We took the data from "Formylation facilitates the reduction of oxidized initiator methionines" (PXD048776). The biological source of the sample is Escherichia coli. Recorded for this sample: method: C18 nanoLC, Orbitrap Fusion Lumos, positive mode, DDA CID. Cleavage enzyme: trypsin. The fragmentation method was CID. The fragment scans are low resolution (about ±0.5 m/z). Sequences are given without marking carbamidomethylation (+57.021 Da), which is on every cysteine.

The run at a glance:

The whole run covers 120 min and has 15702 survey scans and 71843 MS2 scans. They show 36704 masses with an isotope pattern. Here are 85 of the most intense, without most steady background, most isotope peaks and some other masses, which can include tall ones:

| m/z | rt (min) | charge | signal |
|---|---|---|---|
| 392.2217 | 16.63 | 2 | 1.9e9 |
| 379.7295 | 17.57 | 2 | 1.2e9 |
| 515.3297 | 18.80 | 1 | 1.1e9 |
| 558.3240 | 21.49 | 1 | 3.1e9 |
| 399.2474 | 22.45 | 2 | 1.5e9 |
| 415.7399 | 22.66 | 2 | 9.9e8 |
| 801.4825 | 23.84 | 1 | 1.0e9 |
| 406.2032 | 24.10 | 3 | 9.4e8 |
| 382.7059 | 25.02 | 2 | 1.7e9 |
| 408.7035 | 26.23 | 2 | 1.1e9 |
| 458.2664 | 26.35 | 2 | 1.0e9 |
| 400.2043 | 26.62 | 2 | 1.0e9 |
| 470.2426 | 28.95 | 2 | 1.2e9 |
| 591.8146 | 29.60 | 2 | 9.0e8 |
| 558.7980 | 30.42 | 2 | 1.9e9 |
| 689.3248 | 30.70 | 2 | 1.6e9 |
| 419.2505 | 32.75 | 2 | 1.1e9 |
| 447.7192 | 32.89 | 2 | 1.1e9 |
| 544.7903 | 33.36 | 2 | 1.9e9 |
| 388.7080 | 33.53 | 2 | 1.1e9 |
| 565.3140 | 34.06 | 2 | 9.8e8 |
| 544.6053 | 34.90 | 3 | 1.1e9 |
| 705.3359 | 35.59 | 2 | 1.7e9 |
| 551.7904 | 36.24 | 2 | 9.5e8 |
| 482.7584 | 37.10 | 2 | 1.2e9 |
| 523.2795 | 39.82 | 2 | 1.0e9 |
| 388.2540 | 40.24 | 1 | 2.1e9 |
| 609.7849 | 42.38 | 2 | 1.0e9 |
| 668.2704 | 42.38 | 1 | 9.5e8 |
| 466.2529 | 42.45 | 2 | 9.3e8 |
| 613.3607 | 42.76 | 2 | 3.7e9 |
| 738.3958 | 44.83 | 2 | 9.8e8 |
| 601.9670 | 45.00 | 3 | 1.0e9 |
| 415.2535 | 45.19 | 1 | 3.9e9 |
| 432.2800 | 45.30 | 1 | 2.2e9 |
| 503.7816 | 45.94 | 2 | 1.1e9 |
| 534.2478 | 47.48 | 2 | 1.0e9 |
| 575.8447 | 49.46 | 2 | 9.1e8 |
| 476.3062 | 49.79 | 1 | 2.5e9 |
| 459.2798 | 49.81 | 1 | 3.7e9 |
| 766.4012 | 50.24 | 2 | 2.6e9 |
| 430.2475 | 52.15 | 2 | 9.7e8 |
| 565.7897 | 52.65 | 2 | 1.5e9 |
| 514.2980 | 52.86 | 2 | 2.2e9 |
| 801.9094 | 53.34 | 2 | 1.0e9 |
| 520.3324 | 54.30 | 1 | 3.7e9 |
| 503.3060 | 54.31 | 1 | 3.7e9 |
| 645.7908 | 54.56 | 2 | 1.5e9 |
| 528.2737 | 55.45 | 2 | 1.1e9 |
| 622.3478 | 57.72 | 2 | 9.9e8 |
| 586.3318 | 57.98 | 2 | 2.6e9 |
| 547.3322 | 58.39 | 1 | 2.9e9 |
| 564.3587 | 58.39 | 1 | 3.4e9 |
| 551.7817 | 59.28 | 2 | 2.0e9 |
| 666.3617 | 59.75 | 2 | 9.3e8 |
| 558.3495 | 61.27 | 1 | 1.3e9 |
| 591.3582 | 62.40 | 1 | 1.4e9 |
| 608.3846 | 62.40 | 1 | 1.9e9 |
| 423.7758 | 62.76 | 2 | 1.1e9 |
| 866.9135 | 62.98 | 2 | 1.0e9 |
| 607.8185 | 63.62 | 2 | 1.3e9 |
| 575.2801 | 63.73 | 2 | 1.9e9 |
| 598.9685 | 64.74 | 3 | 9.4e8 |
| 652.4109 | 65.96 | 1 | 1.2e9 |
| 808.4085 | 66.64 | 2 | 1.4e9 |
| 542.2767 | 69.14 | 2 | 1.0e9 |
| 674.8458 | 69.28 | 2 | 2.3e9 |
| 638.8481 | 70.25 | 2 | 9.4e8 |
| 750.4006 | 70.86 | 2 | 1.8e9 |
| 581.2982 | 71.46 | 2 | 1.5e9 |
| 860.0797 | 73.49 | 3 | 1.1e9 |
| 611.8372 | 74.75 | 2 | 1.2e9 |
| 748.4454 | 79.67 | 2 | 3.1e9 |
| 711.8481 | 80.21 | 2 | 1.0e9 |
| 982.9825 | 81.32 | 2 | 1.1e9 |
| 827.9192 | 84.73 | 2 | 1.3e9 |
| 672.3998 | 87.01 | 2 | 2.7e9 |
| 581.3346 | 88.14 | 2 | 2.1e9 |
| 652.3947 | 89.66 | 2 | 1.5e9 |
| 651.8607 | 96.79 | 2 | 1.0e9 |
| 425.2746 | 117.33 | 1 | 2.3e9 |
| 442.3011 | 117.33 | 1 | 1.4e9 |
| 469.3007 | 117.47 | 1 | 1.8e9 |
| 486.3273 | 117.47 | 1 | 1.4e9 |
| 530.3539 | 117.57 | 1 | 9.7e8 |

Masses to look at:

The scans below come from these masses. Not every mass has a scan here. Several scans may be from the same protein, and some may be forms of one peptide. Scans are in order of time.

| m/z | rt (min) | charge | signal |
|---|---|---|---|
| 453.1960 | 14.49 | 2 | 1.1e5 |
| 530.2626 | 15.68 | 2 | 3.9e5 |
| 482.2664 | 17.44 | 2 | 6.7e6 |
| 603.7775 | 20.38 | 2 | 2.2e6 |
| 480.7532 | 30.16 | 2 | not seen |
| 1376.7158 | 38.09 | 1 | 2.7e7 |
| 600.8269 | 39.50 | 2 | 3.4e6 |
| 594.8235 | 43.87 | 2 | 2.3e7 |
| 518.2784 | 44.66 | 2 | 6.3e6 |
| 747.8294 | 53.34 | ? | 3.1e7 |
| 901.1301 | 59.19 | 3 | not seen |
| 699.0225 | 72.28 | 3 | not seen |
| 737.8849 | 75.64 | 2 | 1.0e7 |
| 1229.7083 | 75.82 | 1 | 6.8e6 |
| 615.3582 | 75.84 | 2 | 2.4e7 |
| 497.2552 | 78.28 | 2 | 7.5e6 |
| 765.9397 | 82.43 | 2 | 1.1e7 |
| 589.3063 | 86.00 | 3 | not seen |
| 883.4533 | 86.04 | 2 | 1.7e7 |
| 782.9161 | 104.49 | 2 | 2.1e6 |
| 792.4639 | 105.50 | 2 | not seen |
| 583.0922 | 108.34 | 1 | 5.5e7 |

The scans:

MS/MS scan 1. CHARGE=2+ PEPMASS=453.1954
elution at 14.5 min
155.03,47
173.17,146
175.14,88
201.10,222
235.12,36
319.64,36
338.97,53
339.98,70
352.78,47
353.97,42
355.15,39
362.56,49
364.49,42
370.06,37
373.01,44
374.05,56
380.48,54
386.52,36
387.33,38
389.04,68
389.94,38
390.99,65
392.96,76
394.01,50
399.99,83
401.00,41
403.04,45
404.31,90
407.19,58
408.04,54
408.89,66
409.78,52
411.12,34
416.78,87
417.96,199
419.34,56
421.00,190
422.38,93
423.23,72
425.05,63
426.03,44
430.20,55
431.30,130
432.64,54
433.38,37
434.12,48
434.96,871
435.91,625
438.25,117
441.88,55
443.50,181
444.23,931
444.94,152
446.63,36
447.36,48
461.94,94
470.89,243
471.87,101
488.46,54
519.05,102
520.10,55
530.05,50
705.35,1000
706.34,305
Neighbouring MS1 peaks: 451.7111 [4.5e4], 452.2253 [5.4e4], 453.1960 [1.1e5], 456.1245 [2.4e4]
Best candidate: AEGEDEQK (probable)
Ion assignments: a2 (173.17), b2 (201.10), y3 (404.31), y7^2+ (417.96), prec-H2O^2+ (444.23), y4 (519.05), y6 (705.35), y6 13C (706.34)

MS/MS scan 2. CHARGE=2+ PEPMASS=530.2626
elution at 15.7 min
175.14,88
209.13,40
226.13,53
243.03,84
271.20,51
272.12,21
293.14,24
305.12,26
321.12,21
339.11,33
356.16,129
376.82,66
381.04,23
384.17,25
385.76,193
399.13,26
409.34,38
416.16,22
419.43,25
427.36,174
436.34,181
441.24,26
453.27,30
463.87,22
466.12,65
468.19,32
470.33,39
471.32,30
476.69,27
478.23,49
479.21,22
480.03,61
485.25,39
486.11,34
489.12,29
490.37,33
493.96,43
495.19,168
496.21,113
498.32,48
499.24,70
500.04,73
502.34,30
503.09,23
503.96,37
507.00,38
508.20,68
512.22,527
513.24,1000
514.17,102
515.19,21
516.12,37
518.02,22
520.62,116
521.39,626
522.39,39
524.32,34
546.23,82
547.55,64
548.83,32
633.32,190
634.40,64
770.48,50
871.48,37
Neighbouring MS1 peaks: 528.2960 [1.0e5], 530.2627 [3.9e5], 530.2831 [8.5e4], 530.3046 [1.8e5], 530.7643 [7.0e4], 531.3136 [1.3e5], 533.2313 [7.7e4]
Best candidate: TSTHSGNISR (confident)
Ion assignments: y1 (175.14), y7^2+ (385.76), a4 (399.13), y8-H2O^2+ or b4 (427.36), y8^2+ (436.34), prec-H2O^2+ (521.39), y5 (546.23), y6 (633.32), y6 13C (634.40), y7 (770.48), y8 (871.48)

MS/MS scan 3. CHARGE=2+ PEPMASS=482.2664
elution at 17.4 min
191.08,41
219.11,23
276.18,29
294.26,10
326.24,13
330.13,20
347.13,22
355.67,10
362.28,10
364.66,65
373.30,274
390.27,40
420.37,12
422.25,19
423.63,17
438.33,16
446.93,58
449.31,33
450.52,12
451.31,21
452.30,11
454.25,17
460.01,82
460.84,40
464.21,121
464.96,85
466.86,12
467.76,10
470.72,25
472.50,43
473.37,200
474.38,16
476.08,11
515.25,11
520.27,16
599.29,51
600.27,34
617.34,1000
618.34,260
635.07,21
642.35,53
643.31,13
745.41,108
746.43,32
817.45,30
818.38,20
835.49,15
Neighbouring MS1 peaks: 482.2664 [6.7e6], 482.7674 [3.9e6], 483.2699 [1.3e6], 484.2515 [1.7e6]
Best candidate: AFKPASTNK (confident)
Ion assignments: a2 (191.08), b2 (219.11), b3 (347.13), y7^2+ (373.30), y8^2+ (446.93), y4 (449.31), prec-H2O^2+ (473.37), y6-H2O (599.29), y6 (617.34), y6 13C (618.34), y7 (745.41), y7 13C (746.43), b8 (817.45), b8 13C (818.38)

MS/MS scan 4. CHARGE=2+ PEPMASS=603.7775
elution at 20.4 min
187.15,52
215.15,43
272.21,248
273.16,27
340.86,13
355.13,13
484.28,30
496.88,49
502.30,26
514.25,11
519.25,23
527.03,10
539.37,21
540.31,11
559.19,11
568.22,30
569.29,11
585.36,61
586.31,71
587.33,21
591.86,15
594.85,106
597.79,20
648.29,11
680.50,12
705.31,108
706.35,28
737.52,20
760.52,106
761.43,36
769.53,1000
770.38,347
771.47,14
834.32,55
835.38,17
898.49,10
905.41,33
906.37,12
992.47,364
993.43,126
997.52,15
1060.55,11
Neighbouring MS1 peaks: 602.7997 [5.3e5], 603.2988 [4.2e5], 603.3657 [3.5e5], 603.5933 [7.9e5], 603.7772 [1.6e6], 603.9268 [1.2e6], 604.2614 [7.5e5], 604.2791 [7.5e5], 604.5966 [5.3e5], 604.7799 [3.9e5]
Against scan 1, the neutral mass is about 301.16 Da heavier. The peaks in common include scan 1's y4 and y6. Moved by the same mass: that scan's b2 to 502.30 (b5 here).
Best candidate: TISAEGEDEQK (confident)
Ion assignments: a2 (187.15), b2 (215.15), b5-H2O (484.28), y9^2+ (496.88), b5 (502.30), y4 (519.25), prec-H2O^2+ (594.85), y6 (705.31), y6 13C (706.35), y7 (834.32), y7 13C (835.38), y8 (905.41), y8 13C (906.37), y9 (992.47), y9 13C (993.43)

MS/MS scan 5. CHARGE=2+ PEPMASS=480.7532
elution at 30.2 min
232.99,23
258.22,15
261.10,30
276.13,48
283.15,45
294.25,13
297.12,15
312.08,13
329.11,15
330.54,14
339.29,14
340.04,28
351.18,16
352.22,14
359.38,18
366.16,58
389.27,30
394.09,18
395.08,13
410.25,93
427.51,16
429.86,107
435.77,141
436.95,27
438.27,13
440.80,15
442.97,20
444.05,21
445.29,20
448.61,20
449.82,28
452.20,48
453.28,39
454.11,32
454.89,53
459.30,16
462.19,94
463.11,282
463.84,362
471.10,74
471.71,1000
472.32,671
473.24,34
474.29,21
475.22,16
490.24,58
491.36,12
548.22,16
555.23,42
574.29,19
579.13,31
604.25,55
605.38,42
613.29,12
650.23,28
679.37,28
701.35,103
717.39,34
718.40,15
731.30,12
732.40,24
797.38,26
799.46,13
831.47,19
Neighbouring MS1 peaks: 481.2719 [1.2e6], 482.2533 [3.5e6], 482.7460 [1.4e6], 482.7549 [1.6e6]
Best candidate: QDLNTLEK (confident)
Ion assignments: y2 (276.13), b3-NH3 (340.04), y3 (389.27), b4 (471.10), prec-H2O^2+ (471.71), y4 (490.24), y4 13C (491.36), b5-NH3 (555.23), y5 (604.25), y6 (717.39), y6 13C (718.40), b7-NH3 (797.38)

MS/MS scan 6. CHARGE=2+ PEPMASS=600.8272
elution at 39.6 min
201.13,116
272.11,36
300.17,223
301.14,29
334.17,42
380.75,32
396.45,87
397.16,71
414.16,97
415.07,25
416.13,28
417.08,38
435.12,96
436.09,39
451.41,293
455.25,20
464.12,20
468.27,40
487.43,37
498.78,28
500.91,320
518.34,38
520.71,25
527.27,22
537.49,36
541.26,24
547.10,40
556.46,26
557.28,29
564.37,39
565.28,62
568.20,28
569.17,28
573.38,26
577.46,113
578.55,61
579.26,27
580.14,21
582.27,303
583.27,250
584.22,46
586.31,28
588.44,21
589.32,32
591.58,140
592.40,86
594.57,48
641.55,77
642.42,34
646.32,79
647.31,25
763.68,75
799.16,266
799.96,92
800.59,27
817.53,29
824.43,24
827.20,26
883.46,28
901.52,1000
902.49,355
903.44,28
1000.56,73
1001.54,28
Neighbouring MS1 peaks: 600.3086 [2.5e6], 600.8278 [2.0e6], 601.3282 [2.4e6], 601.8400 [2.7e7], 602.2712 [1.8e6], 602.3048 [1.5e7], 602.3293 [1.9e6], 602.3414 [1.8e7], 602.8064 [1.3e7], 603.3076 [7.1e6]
Best candidate: AEVPSGTVLAEK (confident)
Ion assignments: b2 (201.13), a3 (272.11), b3 (300.17), b4 (397.16), y9^2+ (451.41), y10^2+ (500.91), b6 (541.26), y11^2+ (565.28), y9-H2O (883.46), y9 (901.52), y9 13C (902.49), y10 (1000.56), y10 13C (1001.54)

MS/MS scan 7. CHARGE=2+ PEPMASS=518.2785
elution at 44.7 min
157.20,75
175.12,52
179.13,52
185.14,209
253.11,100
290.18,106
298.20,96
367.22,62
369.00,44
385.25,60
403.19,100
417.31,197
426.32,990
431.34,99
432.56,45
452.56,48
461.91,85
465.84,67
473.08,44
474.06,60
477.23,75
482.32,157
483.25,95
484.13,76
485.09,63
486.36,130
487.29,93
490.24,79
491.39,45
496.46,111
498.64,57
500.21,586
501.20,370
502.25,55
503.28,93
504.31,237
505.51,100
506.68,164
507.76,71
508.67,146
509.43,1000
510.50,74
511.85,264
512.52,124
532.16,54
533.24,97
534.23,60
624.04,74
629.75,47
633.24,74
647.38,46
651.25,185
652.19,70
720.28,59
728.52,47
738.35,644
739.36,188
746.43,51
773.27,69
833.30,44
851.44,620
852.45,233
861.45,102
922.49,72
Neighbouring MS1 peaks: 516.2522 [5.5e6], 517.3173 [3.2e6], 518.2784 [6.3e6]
Best candidate: LALSM[Oxidation]TIDR (confident)
Ion assignments: y1 (175.12), b2 (185.14), y4^2+ (253.11), y2 (290.18), b3 (298.20), b4-H2O (367.22), y3 (403.19), y7^2+ (426.32), y8^2+ (461.91), y4-H2O (486.36), y4 (504.31), prec-H2O^2+ (509.43), b5 (532.16), y5 (651.25), y5 13C (652.19), y6-H2O (720.28), b7-H2O (728.52), y6 (738.35), y6 13C (739.36), b7 (746.43), y7 (851.44), y7 13C (852.45), b8 (861.45), y8 (922.49)

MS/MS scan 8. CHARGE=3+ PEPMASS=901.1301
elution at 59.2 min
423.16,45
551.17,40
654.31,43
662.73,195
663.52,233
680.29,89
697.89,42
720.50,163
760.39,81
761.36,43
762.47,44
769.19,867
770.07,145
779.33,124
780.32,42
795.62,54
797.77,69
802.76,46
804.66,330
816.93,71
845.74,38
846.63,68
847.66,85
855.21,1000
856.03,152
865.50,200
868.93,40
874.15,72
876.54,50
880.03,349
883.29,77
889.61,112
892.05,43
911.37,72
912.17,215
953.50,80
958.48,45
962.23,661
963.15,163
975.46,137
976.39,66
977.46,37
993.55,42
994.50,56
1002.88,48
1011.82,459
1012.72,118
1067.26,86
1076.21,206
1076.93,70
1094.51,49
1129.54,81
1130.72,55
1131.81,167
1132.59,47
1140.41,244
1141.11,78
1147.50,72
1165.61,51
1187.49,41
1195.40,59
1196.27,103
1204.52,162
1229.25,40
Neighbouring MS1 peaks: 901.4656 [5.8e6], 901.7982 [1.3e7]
Best candidate: M[Oxidation]FQQEVTITAPN[Deamidated]GLHTRPAAQFVK (probable)
Ion assignments: b3 (423.16), b4 (551.17), y12^2+ (662.73), y6 (663.52), b5 (680.29), y13^2+ (720.50), y7 (760.39), y14^2+ (769.19), b6 (779.33), b6 13C (780.32), y15^2+ (804.66), y16^2+ (855.21), y18^2+ (962.23), b8-H2O (975.46), b8 (993.55), y19^2+ (1011.82), y20-H2O^2+ (1067.26), y20^2+ (1076.21), b9 (1094.51), y21^2+ (1140.41), b10-H2O (1147.50), b10 (1165.61), y22^2+ (1204.52)

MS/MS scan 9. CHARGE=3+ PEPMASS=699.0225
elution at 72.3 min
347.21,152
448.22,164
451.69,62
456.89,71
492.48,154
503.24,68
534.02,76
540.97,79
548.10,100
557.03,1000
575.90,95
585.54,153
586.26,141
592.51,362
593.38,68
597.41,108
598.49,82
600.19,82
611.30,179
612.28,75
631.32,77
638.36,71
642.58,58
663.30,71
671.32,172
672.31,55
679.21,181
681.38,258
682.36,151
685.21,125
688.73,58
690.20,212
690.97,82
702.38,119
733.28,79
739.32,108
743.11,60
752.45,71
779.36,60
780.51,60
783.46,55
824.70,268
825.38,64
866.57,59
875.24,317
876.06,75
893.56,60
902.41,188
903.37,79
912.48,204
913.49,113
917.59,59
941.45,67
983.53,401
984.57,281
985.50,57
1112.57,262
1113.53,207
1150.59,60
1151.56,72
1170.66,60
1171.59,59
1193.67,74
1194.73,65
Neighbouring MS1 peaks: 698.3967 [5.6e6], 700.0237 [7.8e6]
Best candidate: ILM[Oxidation]EQAPIAPIYQYTN[Deamidated]GR (probable)
Ion assignments: y3 (347.21), y4 (448.22), y7^2+ (451.69), b9^2+ (492.48), b4 (503.24), b10^2+ (540.97), y9^2+ (557.03), y10^2+ (592.51), b11^2+ (597.41), y5 (611.30), y5 13C (612.28), b5 (631.32), b12^2+ (679.21), b6 (702.38), y6 (739.32), b13^2+ (743.11), b14^2+ (824.70), b15^2+ (875.24), y7 (902.41), y7 13C (903.37), b8 (912.48), b8 13C (913.49), b9 (983.53), b9 13C (984.57), y9 (1112.57), y9 13C (1113.53), b11 (1193.67), b11 13C (1194.73)

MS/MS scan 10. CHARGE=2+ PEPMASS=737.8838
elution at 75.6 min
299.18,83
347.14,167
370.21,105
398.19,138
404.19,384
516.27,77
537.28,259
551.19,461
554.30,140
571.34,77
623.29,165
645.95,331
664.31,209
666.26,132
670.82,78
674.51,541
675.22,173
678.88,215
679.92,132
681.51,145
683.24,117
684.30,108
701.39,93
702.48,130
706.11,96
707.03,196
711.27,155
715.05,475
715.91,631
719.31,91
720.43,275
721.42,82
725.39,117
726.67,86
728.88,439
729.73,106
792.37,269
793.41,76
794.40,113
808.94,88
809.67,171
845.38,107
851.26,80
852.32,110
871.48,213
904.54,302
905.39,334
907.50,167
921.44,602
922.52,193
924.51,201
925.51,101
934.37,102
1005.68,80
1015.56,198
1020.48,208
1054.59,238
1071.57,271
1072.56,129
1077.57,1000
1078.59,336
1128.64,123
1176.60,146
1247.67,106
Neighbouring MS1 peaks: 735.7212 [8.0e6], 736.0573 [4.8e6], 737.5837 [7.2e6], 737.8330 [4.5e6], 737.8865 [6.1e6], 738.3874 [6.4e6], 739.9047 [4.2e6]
Best candidate: LANVGVEQIFGGDR (confident)
Ion assignments: b3 (299.18), y3 (347.14), a4 (370.21), b4 (398.19), y4 (404.19), b6-NH3 (537.28), y5 (551.19), b6 (554.30), y12^2+ (645.95), y6 (664.31), b7-NH3 (666.26), y13^2+ (681.51), b7 (683.24), prec-H2O^2+ (728.88), y7 (792.37), b8-NH3 (794.40), b9-NH3 (907.50), y8 (921.44), y8 13C (922.52), b9 (924.51), b9 13C (925.51), y9 (1020.48), b10-NH3 (1054.59), b10 (1071.57), b10 13C (1072.56), y10 (1077.57), y10 13C (1078.59), b11 (1128.64), y11 (1176.60)

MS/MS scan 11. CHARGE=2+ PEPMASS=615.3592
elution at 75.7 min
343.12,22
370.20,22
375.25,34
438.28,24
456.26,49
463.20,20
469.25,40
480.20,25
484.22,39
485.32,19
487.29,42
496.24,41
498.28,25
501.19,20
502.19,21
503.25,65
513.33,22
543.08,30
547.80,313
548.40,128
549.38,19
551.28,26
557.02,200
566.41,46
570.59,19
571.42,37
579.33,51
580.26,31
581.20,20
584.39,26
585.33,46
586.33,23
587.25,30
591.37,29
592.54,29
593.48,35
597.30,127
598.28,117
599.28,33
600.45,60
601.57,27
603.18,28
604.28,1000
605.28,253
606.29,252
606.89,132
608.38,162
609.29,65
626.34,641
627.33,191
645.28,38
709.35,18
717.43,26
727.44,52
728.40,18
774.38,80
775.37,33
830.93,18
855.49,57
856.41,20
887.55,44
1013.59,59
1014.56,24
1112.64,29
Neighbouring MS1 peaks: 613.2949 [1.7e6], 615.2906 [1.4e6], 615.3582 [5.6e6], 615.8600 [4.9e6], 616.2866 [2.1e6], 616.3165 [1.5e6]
Best candidate: LQTLGLTQGTVV (confident)
Ion assignments: b3 (343.12), y4 (375.25), b4-H2O (438.28), b4 (456.26), b5-NH3 (496.24), y5 (503.25), b5 (513.33), y6-NH3 (587.25), y6 (604.28), y6 13C (605.28), b6-H2O (608.38), b6 (626.34), b6 13C (627.33), b7-H2O (709.35), y7 (717.43), b7 (727.44), b7 13C (728.40), y8 (774.38), y8 13C (775.37), b8 (855.49), b8 13C (856.41), y9 (887.55), b10 (1013.59), b10 13C (1014.56), b11 (1112.64)

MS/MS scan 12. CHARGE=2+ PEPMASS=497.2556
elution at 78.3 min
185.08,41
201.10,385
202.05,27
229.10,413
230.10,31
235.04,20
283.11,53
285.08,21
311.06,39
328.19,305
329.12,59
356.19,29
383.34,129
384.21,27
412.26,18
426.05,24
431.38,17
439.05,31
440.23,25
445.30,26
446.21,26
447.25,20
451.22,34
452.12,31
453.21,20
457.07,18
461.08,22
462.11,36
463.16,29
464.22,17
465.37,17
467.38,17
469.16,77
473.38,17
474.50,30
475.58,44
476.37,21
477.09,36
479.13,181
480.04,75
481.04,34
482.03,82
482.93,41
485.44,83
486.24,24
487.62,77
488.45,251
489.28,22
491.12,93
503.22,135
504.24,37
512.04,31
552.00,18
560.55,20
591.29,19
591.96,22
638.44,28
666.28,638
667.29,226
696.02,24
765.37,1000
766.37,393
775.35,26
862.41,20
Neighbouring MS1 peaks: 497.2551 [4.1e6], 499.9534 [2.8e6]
Best candidate: DIVYFHSL (confident)
Ion assignments: a2 (201.10), b2 (229.10), b3 (328.19), y3 (356.19), y6^2+ (383.34), prec-H2O^2+ (488.45), b4 (491.12), y4 (503.22), y4 13C (504.24), b5 (638.44), y5 (666.28), y5 13C (667.29), y6 (765.37), y6 13C (766.37), b6 (775.35), b7 (862.41)

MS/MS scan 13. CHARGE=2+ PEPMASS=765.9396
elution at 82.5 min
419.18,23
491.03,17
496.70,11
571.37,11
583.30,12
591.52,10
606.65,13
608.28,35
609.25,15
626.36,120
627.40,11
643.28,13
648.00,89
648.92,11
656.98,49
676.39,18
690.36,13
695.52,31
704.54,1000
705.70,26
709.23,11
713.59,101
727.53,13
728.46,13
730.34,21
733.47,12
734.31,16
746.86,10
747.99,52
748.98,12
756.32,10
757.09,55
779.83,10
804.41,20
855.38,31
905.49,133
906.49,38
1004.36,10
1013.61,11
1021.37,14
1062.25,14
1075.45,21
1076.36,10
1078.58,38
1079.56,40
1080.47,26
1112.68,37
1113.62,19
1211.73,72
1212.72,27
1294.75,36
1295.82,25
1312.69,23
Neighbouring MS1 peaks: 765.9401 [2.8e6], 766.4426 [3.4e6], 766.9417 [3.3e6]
Compared with scan 11, this peptide measures about 301.16 Da heavier. Shared peaks include scan 11's b6, b8 and b11. Shifted by that mass: that scan's y6 to 905.49 (y9 here), y8 to 1075.45 (y11 here).
Best candidate: LQTLGLTQGTVVTIS (confident)
Ion assignments: y4 (419.18), b6-H2O (608.28), b6 (626.36), b6 13C (627.40), prec-H2O^2+ (757.09), b8 (855.38), y9 (905.49), y9 13C (906.49), y11 (1075.45), y11 13C (1076.36), b11 (1112.68), b11 13C (1113.62), b12 (1211.73), b12 13C (1212.72), b13-H2O (1294.75), b13 (1312.69)

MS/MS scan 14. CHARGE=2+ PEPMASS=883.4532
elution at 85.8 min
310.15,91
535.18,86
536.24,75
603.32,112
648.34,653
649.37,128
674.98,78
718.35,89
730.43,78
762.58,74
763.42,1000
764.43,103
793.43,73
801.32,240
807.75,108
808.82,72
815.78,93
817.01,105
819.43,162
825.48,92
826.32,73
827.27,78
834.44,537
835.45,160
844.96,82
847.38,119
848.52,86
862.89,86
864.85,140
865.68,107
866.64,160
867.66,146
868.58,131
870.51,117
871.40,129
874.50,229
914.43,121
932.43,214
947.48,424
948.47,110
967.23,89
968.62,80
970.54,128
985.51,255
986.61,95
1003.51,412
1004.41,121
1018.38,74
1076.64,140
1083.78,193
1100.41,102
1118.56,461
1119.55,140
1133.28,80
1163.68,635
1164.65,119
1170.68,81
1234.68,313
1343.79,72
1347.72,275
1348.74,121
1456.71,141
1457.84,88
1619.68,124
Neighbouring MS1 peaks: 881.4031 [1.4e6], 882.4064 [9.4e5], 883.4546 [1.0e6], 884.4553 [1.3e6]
Best candidate: FDGVLASELADPQLYK (confident)
Ion assignments: y2 (310.15), b6 (603.32), y5 (648.34), y5 13C (649.37), y6 (763.42), y6 13C (764.43), b8 (819.43), y7 (834.44), y7 13C (835.45), prec-H2O^2+ (874.50), b9-H2O (914.43), b9 (932.43), y8 (947.48), y8 13C (948.47), b10-H2O (985.51), b10-H2O 13C (986.61), b10 (1003.51), b10 13C (1004.41), y9 (1076.64), b11 (1118.56), b11 13C (1119.55), y10 (1163.68), y10 13C (1164.65), y11 (1234.68), b13 (1343.79), y12 (1347.72), y12 13C (1348.74), b14 (1456.71), b14 13C (1457.84), b15 (1619.68)

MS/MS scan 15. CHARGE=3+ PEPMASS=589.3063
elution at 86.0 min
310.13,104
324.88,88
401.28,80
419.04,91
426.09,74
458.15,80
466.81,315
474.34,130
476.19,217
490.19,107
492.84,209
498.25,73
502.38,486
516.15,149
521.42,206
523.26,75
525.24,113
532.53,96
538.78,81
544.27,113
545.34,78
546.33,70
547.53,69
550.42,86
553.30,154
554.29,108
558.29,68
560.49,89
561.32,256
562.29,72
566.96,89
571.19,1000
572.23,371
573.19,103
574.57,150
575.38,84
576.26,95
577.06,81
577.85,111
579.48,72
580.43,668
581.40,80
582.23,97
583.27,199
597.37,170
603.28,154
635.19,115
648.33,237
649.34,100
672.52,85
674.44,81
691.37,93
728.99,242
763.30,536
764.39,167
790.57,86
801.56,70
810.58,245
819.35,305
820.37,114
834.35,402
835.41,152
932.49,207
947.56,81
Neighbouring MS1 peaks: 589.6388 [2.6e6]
Same neutral mass as scan 14, at another charge and at about the same time. The peaks in common include that scan's b6, b8, b9, y2, y5, y6, y7 and y8.
Best candidate: FDGVLASELADPQLYK (confident)
Ion assignments: y2 (310.13), b9^2+ (466.81), y8^2+ (474.34), b10^2+ (502.38), y9^2+ (538.78), y10^2+ (582.23), prec-H2O^3+ (583.27), b6 (603.28), y5 (648.33), y5 13C (649.34), b13^2+ (672.52), y12^2+ (674.44), b14^2+ (728.99), y6 (763.30), y6 13C (764.39), b8 (819.35), b8 13C (820.37), y7 (834.35), y7 13C (835.41), b9 (932.49), y8 (947.56)

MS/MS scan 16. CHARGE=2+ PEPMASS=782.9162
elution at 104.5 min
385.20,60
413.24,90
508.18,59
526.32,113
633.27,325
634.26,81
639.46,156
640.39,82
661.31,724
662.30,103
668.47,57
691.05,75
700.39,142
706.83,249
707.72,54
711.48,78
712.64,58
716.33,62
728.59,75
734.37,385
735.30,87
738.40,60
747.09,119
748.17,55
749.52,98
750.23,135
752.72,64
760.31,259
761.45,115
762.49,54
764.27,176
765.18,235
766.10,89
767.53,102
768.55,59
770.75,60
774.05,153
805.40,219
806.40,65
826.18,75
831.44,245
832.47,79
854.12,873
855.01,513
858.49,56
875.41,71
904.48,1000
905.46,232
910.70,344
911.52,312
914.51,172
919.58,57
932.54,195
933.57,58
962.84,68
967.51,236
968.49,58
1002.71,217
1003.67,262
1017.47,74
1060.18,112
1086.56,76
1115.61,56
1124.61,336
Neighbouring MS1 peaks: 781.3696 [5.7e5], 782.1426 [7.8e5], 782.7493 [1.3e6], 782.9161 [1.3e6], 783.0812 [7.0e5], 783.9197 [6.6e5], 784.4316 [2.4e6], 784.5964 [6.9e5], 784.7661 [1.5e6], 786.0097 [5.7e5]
Best candidate: VDAVYIVATPGEIAF (confident)
Ion assignments: b4 (385.20), y6 (633.27), y6 13C (634.26), b6 (661.31), b6 13C (662.30), y7-H2O (716.33), y7 (734.37), y7 13C (735.30), b7 (760.31), b7 13C (761.45), prec-H2O^2+ (774.05), y8 (805.40), y8 13C (806.40), b8 (831.44), b8 13C (832.47), y9 (904.48), y9 13C (905.46), b9-H2O (914.51), b9 (932.54), b9 13C (933.57), y10 (1017.47), b11 (1086.56)

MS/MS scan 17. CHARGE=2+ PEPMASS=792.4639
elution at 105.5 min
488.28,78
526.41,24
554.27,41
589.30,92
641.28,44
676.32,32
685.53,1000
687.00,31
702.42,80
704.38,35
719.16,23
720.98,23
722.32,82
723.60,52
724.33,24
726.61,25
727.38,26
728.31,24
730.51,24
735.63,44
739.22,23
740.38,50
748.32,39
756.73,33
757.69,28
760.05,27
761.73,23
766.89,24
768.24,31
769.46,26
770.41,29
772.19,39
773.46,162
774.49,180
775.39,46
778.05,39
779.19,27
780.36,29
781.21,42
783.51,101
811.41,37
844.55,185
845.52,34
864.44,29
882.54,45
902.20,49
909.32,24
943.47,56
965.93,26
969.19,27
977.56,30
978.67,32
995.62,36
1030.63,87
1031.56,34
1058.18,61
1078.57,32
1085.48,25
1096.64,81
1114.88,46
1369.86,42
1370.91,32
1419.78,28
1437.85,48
Best candidate: TLPELSVAALTEIVK (confident)
Ion assignments: y4 (488.28), b5 (554.27), y5 (589.30), b6 (641.28), y13^2+ (685.53), y6 (702.42), b7-H2O (722.32), b7 (740.38), y7 (773.46), prec-H2O^2+ (783.51), b8 (811.41), y8 (844.55), y8 13C (845.52), b9-H2O (864.44), b9 (882.54), y9 (943.47), b10-H2O (977.56), b10 (995.62), y10 (1030.63), y10 13C (1031.56), b11-H2O (1078.57), b11 (1096.64), y13 (1369.86), y13 13C (1370.91), b14-H2O (1419.78), b14 (1437.85)

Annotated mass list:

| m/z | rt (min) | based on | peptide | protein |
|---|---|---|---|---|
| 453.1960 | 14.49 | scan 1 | AEGEDEQK | ptsH |
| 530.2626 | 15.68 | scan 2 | TSTHSGNISR | mppA |
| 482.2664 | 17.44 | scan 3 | AFKPASTNK | lpoA |
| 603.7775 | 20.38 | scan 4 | TISAEGEDEQK | ptsH |
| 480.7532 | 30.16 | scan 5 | QDLNTLEK | yciT |
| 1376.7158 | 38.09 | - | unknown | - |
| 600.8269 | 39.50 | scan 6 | AEVPSGTVLAEK | mppA |
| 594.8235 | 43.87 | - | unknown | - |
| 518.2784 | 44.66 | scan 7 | LALSM[Oxidation]TIDR | mppA |
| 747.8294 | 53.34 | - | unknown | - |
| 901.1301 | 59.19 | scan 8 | M[Oxidation]FQQEVTITAPN[Deamidated]GLHTRPAAQFVK | ptsH |
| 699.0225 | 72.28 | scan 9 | ILM[Oxidation]EQAPIAPIYQYTN[Deamidated]GR | mppA |
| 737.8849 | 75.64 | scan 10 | LANVGVEQIFGGDR | yfiH |
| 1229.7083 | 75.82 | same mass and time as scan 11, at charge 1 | LQTLGLTQGTVV | ptsH |
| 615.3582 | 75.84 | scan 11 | LQTLGLTQGTVV | ptsH |
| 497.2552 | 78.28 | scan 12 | DIVYFHSL | metG |
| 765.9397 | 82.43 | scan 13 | LQTLGLTQGTVVTIS | ptsH |
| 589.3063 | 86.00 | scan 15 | FDGVLASELADPQLYK | metG |
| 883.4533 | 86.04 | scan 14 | FDGVLASELADPQLYK | metG |
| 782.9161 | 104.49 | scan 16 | VDAVYIVATPGEIAF | lpoA |
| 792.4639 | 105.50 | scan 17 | TLPELSVAALTEIVK | galT |
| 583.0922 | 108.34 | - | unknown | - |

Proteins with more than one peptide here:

- Scans 1, 4, 8, 11 and 13: 5 peptides of Phosphocarrier protein HPr (ptsH, P0AA06). These scans cover residues 1-24 and 50-72 of its 85 residues.
- Scans 2, 6, 7 and 9: 4 peptides of Periplasmic murein peptide-binding protein MppA (mppA, P77348). These scans cover residues 23-34, 311-319, 451-460 and 492-509 of its 537 residues.
- Scans 3 and 16: 2 peptides of Penicillin-binding protein activator LpoA (lpoA, P45464). These scans cover residues 250-258 and 535-549 of its 678 residues.
- Scans 12, 14 and 15: 2 peptides of Methionine--tRNA ligase (metG, P00959). These scans cover residues 297-304 and 405-420 of its 677 residues.